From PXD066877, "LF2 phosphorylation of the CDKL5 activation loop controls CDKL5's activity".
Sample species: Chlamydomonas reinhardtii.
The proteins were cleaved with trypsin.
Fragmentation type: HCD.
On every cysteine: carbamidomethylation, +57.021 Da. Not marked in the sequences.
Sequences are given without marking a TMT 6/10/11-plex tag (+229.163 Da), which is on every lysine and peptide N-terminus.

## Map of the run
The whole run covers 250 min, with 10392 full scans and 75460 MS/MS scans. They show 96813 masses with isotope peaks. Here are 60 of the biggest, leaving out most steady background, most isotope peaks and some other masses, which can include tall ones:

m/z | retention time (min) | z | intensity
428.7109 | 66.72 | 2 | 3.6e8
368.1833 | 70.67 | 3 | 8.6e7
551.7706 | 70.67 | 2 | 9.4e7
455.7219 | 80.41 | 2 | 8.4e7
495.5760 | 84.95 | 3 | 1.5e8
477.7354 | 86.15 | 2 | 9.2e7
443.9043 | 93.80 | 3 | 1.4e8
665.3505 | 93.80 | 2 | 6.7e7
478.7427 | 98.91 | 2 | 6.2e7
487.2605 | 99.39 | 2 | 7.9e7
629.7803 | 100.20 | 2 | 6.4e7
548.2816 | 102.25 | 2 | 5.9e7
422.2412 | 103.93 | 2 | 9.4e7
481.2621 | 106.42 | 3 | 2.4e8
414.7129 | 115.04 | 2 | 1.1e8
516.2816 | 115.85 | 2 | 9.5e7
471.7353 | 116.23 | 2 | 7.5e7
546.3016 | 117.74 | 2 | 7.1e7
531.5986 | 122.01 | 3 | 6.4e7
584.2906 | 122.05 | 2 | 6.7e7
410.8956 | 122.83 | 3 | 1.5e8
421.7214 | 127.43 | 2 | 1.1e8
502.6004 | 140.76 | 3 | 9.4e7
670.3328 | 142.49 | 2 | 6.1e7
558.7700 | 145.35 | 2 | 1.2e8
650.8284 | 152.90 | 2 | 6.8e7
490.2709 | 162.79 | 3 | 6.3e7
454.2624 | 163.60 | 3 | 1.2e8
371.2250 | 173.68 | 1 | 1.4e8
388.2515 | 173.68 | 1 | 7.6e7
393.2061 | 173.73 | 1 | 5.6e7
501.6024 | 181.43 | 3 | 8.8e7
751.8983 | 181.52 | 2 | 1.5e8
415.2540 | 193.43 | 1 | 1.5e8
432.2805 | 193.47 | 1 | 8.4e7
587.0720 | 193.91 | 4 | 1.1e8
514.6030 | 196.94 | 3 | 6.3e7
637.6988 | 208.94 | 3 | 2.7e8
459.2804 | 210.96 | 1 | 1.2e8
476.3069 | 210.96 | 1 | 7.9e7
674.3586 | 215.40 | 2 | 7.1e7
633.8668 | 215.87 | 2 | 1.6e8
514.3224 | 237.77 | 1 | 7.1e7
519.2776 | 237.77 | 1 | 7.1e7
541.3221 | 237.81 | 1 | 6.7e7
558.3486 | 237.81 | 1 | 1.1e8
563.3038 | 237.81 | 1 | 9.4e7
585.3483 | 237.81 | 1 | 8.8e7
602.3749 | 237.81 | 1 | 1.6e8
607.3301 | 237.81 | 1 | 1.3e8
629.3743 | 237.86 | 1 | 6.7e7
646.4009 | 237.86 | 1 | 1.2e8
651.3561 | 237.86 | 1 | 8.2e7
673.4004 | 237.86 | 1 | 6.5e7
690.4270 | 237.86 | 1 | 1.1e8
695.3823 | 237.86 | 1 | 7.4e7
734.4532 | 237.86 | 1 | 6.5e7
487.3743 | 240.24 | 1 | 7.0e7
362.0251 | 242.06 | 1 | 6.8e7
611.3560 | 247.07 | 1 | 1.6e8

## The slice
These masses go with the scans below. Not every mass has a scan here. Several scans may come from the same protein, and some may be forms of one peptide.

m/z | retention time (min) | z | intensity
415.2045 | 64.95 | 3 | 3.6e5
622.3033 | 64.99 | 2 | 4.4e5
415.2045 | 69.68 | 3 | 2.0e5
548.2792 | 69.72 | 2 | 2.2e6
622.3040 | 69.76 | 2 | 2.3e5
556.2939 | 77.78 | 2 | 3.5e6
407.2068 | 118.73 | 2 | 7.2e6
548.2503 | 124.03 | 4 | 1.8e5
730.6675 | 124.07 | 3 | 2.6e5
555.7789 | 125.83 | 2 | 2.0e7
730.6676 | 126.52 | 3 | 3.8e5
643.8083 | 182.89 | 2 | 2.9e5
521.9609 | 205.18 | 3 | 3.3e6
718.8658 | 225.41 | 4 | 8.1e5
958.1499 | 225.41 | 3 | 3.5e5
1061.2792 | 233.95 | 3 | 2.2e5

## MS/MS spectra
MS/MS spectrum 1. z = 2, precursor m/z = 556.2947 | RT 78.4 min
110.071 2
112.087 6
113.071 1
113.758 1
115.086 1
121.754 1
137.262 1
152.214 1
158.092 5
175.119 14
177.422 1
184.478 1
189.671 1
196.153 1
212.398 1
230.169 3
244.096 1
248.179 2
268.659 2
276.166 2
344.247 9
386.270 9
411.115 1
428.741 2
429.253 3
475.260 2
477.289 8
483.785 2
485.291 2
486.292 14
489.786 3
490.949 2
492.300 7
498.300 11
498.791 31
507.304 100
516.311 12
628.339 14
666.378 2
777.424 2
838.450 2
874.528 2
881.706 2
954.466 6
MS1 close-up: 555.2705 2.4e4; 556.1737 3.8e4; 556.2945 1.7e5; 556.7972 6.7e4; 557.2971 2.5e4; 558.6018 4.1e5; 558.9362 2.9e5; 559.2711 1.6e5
Marked peaks: nothing assigned
ID: unidentified

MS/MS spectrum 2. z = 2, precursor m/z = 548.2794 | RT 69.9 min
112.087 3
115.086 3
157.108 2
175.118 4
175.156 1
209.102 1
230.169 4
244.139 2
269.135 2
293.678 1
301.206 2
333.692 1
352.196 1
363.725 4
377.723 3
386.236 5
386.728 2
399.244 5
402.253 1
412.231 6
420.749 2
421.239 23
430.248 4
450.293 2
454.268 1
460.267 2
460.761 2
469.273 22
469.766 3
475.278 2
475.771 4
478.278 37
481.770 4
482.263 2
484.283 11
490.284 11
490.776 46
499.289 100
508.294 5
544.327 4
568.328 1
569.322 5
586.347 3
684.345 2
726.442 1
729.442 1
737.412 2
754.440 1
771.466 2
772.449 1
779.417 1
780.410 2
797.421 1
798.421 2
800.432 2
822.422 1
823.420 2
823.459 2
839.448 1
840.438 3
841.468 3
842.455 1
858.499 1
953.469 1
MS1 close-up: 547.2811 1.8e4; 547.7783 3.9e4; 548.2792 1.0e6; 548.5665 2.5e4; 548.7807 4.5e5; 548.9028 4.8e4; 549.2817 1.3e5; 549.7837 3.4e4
Marked peaks: {"y1": 175.118, "b1": 301.206, "b2": 430.248, "b3": 586.347, "b5": 754.440, "b5++": 377.723, "y1-H2O": 157.108, "y2-H3PO4": 244.139, "y5-H3PO4": 568.328, "b3-NH3": 569.322, "b4-NH3++": 333.692, "b5-NH3": 737.412, "b6-H3PO4": 823.459, "a2": 402.253, "a5": 726.442, "prec-H3PO4++": 499.289, "imm. R-NH3": 112.087, "intact tag": 230.169}
ID: AERPAS(+79.97)R
Match probability: 0.70
From: Uncharacterized protein (CHLRE_16g656200v5, A0A2K3CT72), if the peptide is right

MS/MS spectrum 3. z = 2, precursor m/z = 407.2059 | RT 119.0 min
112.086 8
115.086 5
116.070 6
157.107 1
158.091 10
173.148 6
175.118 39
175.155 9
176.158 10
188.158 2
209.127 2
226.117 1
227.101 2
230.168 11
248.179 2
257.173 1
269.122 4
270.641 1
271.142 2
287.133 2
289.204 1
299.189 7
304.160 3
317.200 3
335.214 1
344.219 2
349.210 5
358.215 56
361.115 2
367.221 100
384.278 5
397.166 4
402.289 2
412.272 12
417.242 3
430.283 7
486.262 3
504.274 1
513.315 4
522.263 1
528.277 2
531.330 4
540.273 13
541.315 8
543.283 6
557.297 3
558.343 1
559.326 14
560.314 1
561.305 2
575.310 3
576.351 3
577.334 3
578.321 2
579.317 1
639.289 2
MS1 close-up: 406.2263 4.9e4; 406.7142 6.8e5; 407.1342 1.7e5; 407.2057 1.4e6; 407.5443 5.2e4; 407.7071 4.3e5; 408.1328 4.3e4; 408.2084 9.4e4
Marked peaks: nothing assigned
ID: not identified

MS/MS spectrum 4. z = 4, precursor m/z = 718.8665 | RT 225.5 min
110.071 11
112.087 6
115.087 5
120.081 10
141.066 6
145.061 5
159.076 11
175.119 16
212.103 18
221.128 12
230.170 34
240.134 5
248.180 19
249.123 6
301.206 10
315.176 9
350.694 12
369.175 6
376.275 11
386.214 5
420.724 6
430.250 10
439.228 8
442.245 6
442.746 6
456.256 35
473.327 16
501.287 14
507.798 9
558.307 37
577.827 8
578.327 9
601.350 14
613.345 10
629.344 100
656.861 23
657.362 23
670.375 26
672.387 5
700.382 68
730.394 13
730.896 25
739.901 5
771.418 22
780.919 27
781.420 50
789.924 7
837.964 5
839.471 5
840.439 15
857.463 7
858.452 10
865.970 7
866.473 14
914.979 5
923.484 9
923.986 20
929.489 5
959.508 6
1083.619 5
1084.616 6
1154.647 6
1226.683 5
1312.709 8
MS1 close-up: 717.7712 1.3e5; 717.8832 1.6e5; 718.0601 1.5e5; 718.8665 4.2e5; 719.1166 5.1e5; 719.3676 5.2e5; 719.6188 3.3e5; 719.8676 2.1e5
Marked peaks: {"y1": 175.119, "y4": 456.256, "y8++": 507.798, "b1": 301.206, "b2": 430.250, "b3": 501.287, "b4": 558.307, "b5": 629.344, "b6": 700.382, "b7": 771.418, "b8": 858.452, "b9": 929.489, "y4-NH3": 439.228, "y9-H3PO4": 1083.619, "y10-H3PO4": 1154.647, "y10-H3PO4++": 577.827, "y11-H3PO4++": 613.345, "y12-H3PO4": 1312.709, "y12-H3PO4++": 656.861, "y13-H3PO4++": 730.394, "y14-H3PO4++": 780.919, "y16-H3PO4++": 865.970, "b8-H2O": 840.439, "a5": 601.350, "a6": 672.387, "int AS-H2O": 141.066, "int GS": 145.061, "int AS": 159.076, "int TF-CO": 221.128, "int TF": 249.123, "imm. R-NH3": 112.087, "imm. F": 120.081, "intact tag": 230.170, "y10-H3PO4++ 13C": 578.327, "y12-H3PO4++ 13C": 657.362, "y13-H3PO4++ 13C": 730.896, "y14-H3PO4++ 13C": 781.420, "y16-H3PO4++ 13C": 866.473, "y9-H3PO4 13C": 1084.616}
ID: AEAGAAASANGITFSAAS(+79.97)GSGKPPSR as its M+1 isotope
Match probability: 0.85
Other contenders: AEAGAAASANGITFSAASGS(+79.97)GKPPSR as its M+1 isotope (prob. 0.15)
The doubt is over which residue is modified.
From: Uncharacterized protein (CHLRE_11g467611v5, A0A2K3D7F6)

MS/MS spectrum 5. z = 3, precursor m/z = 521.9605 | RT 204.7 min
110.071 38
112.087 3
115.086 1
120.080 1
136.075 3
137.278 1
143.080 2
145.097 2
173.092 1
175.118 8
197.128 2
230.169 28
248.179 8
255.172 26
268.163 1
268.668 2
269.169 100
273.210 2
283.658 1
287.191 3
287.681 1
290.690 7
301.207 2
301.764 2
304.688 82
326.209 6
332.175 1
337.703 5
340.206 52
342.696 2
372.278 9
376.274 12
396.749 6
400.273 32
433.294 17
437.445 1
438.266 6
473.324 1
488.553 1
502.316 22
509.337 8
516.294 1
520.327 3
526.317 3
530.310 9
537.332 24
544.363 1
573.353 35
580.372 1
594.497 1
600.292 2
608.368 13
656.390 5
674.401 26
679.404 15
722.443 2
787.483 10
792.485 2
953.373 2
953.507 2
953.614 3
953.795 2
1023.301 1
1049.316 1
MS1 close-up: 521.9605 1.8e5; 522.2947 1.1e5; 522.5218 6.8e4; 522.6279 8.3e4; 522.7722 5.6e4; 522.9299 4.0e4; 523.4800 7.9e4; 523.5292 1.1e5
Marked peaks: {"y1": 376.274, "y2": 433.294, "y3": 600.292, "b1": 287.191, "b2": 400.273, "b3": 537.332, "b3++": 269.169, "b4": 608.368, "b4++": 304.688, "b5": 679.404, "b5++": 340.206, "b6": 792.485, "b6++": 396.749, "y3-H3PO4": 502.316, "y4-H3PO4": 573.353, "y5-H3PO4": 674.401, "y5-H3PO4++": 337.703, "y6-H3PO4": 787.483, "b7-H2O++": 438.266, "a2": 372.278, "a3": 509.337, "a4": 580.372, "int AA-CO": 115.086, "int AA": 143.080, "int TA-CO": 145.097, "int TA": 173.092, "imm. H": 110.071, "intact tag": 230.169}
ID: GLHAALTAS(+79.97)GK
Match probability: 0.80
Other contenders: GLHAALT(+79.97)ASGK (prob. 0.15)
The doubt is over which residue is modified.
From: Uncharacterized protein (CHLRE_16g656200v5, A0A2K3CT72)

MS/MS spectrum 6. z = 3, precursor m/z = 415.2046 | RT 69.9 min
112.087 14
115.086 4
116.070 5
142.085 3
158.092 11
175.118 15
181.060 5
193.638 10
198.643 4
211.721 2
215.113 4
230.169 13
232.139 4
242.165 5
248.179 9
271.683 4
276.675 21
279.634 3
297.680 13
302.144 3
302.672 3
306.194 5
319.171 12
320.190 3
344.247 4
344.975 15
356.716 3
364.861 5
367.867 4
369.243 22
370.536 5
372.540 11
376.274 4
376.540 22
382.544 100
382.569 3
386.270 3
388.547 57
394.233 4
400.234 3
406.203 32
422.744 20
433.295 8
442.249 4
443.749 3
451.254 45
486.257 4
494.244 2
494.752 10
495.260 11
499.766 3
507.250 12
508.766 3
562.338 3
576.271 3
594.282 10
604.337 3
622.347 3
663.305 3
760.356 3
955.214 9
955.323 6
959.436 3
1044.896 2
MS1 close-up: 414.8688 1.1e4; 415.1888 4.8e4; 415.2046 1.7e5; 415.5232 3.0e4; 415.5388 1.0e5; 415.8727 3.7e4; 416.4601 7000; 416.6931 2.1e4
Marked peaks: {"y1": 175.118, "y2": 232.139, "y3": 319.171, "y4": 406.203, "y5": 507.250, "y6": 594.282, "b1": 386.270, "b1++": 193.638, "b2++": 242.165, "y1-NH3": 158.092, "y2-NH3": 215.113, "y3-NH3": 302.144, "y6-H2O": 576.271, "y7-H3PO4": 663.305, "y8-H3PO4": 760.356, "b3-H3PO4++": 276.675, "b4-H3PO4++": 320.190, "b8-H3PO4++": 486.257, "prec-H3PO4+++": 382.544, "imm. R-NH3": 112.087, "intact tag": 230.169}
ID: RPS(+79.97)STSSGR
Match probability: 0.98
From: Uncharacterized protein (CHLRE_16g656200v5, A0A2K3CT72)

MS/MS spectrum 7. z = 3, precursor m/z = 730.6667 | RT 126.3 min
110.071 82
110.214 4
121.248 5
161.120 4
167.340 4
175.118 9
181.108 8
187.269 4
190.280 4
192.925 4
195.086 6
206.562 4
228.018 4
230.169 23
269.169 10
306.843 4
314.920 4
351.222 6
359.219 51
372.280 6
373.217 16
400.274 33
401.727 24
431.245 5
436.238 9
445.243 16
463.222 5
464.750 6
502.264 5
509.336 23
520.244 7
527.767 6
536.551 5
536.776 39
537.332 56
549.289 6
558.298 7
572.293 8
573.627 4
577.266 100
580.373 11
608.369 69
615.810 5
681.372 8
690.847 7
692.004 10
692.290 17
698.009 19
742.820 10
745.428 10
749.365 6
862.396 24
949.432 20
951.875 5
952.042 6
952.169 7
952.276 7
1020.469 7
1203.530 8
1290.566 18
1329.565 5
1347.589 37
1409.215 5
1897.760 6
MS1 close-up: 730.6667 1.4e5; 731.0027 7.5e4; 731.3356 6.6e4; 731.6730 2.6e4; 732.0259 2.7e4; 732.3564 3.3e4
Marked peaks: {"y1": 175.118, "y5": 463.222, "y6": 520.244, "y7": 577.266, "y8": 692.290, "y10": 862.396, "y11": 949.432, "y12": 1020.469, "b2": 400.274, "b3": 537.332, "b3++": 269.169, "b4": 608.369, "b5": 745.428, "b5++": 373.217, "b6++": 401.727, "b7++": 445.243, "b9++": 502.264, "y15-H3PO4": 1203.530, "y16-H3PO4": 1290.566, "y17-H3PO4": 1347.589, "y18-H3PO4++": 742.820, "b7-H2O++": 436.238, "b8-H2O++": 464.750, "b10-H3PO4++": 536.776, "b11-H3PO4++": 572.293, "b12-H3PO4++": 615.810, "a2": 372.280, "a3": 509.336, "a4": 580.373, "prec-H3PO4+++": 698.009, "int HG": 195.086, "imm. H": 110.071, "intact tag": 230.169}
ID: GLHAHGSGGS(+79.97)ASGLDGGGSGSR
Match probability: 0.95
From: Uncharacterized protein (CHLRE_11g467611v5, A0A2K3D7F6)

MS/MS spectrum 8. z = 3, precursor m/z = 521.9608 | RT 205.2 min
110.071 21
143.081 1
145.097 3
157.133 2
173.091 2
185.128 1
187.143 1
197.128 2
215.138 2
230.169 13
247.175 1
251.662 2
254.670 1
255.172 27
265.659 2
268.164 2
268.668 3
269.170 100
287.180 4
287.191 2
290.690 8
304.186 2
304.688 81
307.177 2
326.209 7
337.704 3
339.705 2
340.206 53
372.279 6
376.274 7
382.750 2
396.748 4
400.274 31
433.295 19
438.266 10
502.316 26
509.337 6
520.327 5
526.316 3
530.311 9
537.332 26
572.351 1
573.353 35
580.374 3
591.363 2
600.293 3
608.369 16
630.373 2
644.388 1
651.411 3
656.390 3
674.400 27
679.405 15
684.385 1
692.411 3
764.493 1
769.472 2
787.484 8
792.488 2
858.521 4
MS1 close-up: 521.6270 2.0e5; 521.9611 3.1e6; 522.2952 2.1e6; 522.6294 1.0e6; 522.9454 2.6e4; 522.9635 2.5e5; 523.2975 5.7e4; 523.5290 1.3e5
Marked peaks: {"y1": 376.274, "y2": 433.295, "y3": 600.293, "b1": 287.191, "b2": 400.274, "b3": 537.332, "b3++": 269.170, "b4": 608.369, "b4++": 304.688, "b5": 679.405, "b5++": 340.206, "b6": 792.488, "b6++": 396.748, "y3-H3PO4": 502.316, "y3-H3PO4++": 251.662, "y4-H3PO4": 573.353, "y4-H3PO4++": 287.180, "y5-H3PO4": 674.400, "y5-H3PO4++": 337.704, "y6-H3PO4": 787.484, "y7-H3PO4": 858.521, "b7-H2O++": 438.266, "a2": 372.279, "a3": 509.337, "a4": 580.374, "a5": 651.411, "a6": 764.493, "int AA": 143.081, "int TA-CO": 145.097, "int AL-CO": 157.133, "int TA": 173.091, "int AL": 185.128, "int LT-CO": 187.143, "int LT-H2O": 197.128, "int LT": 215.138, "imm. H": 110.071, "intact tag": 230.169}
ID: GLHAALTAS(+79.97)GK
Match probability: 0.60
Other contenders: GLHAALT(+79.97)ASGK (prob. 0.35)
The doubt is over which residue is modified.
From: Uncharacterized protein (CHLRE_16g656200v5, A0A2K3CT72)

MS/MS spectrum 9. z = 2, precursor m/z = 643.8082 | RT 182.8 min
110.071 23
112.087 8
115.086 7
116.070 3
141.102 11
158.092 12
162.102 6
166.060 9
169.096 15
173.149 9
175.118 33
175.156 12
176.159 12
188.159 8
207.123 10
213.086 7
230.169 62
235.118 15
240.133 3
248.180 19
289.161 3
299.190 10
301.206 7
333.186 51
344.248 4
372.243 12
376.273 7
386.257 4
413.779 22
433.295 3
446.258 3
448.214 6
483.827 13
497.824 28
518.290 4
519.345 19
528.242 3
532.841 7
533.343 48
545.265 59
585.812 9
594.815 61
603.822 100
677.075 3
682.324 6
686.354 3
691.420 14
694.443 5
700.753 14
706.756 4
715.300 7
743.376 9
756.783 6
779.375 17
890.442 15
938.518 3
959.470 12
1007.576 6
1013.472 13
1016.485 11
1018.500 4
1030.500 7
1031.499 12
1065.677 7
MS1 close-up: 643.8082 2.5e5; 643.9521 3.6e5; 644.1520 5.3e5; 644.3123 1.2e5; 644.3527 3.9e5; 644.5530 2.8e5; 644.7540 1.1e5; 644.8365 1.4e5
Marked peaks: {"y1": 175.118, "y8": 686.354, "y9": 743.376, "y10": 890.442, "b5": 715.300, "y1-NH3": 158.092, "b2-H3PO4": 446.258, "prec-H3PO4++": 594.815, "imm. R-NH3": 112.087, "intact tag": 230.169}
ID: S(+79.97)FGGGPSAAAR
Match probability: 0.99
From: Uncharacterized protein (CHLRE_09g399513v5, A0A2K3DEV7)

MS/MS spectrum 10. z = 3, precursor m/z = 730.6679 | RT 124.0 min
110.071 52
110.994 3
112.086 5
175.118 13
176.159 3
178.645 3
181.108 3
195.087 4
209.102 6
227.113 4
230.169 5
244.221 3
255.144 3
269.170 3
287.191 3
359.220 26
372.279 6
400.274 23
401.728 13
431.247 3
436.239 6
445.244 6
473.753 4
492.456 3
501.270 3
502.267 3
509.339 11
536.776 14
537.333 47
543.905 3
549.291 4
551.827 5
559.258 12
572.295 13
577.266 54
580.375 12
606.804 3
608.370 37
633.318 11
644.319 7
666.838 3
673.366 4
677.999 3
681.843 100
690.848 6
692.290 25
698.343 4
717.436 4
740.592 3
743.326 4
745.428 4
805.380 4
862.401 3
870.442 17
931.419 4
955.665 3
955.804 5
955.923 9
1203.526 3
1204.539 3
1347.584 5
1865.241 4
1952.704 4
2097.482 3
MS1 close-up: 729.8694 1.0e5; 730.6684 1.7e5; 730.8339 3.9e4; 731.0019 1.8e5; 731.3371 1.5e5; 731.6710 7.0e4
Same precursor as scan 7, but 2 min earlier. Recurring here: scan 7's b5, b6++, b7++, b9++, y1, y7, y8 and y10.
Marked peaks: {"y1": 175.118, "y7": 577.266, "y8": 692.290, "y9": 805.380, "y10": 862.401, "b1": 287.191, "b2": 400.274, "b3": 537.333, "b3++": 269.170, "b4": 608.370, "b5": 745.428, "b6++": 401.728, "b7++": 445.244, "b8++": 473.753, "b9++": 502.267, "y7-H2O": 559.258, "y11-H2O": 931.419, "y15-H3PO4": 1203.526, "y17-H3PO4": 1347.584, "b7-H2O++": 436.239, "b10-H3PO4++": 536.776, "b11-H3PO4++": 572.295, "b13-H3PO4++": 644.319, "b20-H2O++": 955.923, "a2": 372.279, "a3": 509.339, "a4": 580.375, "a5": 717.436, "int HA-CO": 181.108, "int HG": 195.087, "int HA": 209.102, "imm. H": 110.071, "imm. R-NH3": 112.086, "intact tag": 230.169, "y15-H3PO4 13C": 1204.539}
ID: GLHAHGSGGS(+79.97)ASGLDGGGSGSR
Match probability: 0.98
From: Uncharacterized protein (CHLRE_11g467611v5, A0A2K3D7F6)

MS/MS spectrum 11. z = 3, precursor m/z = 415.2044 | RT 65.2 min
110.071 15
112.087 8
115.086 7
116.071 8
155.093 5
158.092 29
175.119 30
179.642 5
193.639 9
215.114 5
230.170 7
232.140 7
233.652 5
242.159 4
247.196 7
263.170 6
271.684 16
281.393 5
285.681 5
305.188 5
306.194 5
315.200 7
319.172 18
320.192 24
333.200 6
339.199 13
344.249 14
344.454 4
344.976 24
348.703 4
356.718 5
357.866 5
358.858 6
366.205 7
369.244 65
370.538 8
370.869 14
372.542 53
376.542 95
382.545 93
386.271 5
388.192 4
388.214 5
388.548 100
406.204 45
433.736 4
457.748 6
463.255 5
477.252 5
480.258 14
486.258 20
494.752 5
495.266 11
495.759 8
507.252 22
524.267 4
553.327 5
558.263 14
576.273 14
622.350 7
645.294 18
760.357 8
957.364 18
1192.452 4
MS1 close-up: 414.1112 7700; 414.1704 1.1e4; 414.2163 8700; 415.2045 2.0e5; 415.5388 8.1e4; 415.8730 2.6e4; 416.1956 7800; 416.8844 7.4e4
The same precursor as scan 6, but 5 min earlier. A modification may sit on another residue here, which would move the fragments between the two sites. Recurring here: scan 6's b1, b1++, y1, y2, y3, y4 and y5.
Marked peaks: {"y1": 175.119, "y2": 232.140, "y3": 319.172, "y4": 406.204, "y5": 507.252, "b1": 386.271, "b1++": 193.639, "b3++": 285.681, "y1-NH3": 158.092, "y2-NH3": 215.114, "y4-H2O": 388.192, "y6-H3PO4": 576.273, "y8-H3PO4": 760.357, "b2-NH3++": 233.652, "b3-NH3": 553.327, "b4-H3PO4++": 320.192, "b7-H3PO4++": 457.748, "b8-H3PO4++": 486.258, "prec-H3PO4+++": 382.545, "imm. R-NH3": 112.087, "intact tag": 230.170}
ID: RPSS(+79.97)TSSGR
Match probability: 0.98
From: Uncharacterized protein (CHLRE_16g656200v5, A0A2K3CT72)

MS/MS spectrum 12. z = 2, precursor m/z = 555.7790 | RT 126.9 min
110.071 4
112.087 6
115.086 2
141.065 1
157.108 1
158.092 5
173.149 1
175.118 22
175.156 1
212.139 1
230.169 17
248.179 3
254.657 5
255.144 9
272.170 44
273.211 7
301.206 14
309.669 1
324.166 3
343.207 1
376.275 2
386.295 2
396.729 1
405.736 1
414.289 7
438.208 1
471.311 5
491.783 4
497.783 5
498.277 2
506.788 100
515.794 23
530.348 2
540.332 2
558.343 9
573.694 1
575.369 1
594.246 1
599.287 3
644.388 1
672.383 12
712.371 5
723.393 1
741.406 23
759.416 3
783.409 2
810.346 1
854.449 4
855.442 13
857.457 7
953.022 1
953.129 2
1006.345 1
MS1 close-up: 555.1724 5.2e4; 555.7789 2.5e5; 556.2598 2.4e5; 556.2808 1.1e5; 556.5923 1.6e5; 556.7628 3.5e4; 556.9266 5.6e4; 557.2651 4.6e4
Marked peaks: {"y1": 175.118, "y2": 272.170, "y7": 810.346, "b1": 301.206, "b2": 414.289, "b3": 471.311, "b4": 558.343, "b5": 672.383, "y1-H2O": 157.108, "y1-NH3": 158.092, "y2-NH3": 255.144, "y6-H3PO4": 599.287, "y7-H3PO4": 712.371, "b4-H2O": 540.332, "b6-H3PO4": 741.406, "a1": 273.211, "a2": 386.295, "a4": 530.348, "a5": 644.388, "prec-H3PO4++": 506.788, "imm. R-NH3": 112.087, "intact tag": 230.169}
ID: AIGSNS(+79.97)PR
Match probability: 0.99
From: Uncharacterized protein (CHLRE_16g656200v5, A0A2K3CT72)

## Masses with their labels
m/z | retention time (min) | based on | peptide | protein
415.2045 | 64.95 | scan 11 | RPSS(+79.97)TSSGR | Uncharacterized protein (A0A2K3CT72)
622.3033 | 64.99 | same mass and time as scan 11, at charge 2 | RPSS(+79.97)TSSGR | Uncharacterized protein (A0A2K3CT72)
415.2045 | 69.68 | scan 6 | RPS(+79.97)STSSGR | Uncharacterized protein (A0A2K3CT72)
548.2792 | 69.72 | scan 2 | AERPAS(+79.97)R (uncertain) | Uncharacterized protein (A0A2K3CT72), if the peptide is right
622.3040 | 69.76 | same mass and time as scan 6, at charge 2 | RPS(+79.97)STSSGR | Uncharacterized protein (A0A2K3CT72)
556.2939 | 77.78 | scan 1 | not assigned | -
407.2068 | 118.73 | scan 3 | not assigned | -
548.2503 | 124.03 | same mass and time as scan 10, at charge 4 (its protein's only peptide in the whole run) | GLHAHGSGGS(+79.97)ASGLDGGGSGSR | Uncharacterized protein (A0A2K3D7F6) (rests on one peptide)
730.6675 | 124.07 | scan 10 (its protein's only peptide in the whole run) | GLHAHGSGGS(+79.97)ASGLDGGGSGSR | Uncharacterized protein (A0A2K3D7F6) (rests on one peptide)
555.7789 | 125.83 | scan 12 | AIGSNS(+79.97)PR | Uncharacterized protein (A0A2K3CT72)
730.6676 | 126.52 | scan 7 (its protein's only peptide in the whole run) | GLHAHGSGGS(+79.97)ASGLDGGGSGSR | Uncharacterized protein (A0A2K3D7F6) (rests on one peptide)
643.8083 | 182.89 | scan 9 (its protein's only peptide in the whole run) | S(+79.97)FGGGPSAAAR | Uncharacterized protein (A0A2K3DEV7) (rests on one peptide)
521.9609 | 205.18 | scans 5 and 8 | GLHAALTAS(+79.97)GK (site uncertain) | Uncharacterized protein (A0A2K3CT72)
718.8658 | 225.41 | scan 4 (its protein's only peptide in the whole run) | AEAGAAASANGITFSAAS(+79.97)GSGKPPSR as its M+1 isotope (site uncertain) | Uncharacterized protein (A0A2K3D7F6) (rests on one peptide)
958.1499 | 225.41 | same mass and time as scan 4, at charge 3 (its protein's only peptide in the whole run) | AEAGAAASANGITFSAAS(+79.97)GSGKPPSR as its M+1 isotope (site uncertain) | Uncharacterized protein (A0A2K3D7F6) (rests on one peptide)
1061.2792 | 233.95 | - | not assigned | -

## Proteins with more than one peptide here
- Scans 4, 7 and 10: 2 peptides of Uncharacterized protein (CHLRE_11g467611v5, A0A2K3D7F6). These scans cover residues 465-512 of its 524 residues.
- Scans 5, 6, 8, 11 and 12: 3 peptides of Uncharacterized protein (CHLRE_16g656200v5, A0A2K3CT72). These scans cover residues 913-921, 1185-1192 and 1531-1541 of its 1546 residues. Scan 2 may belong here too.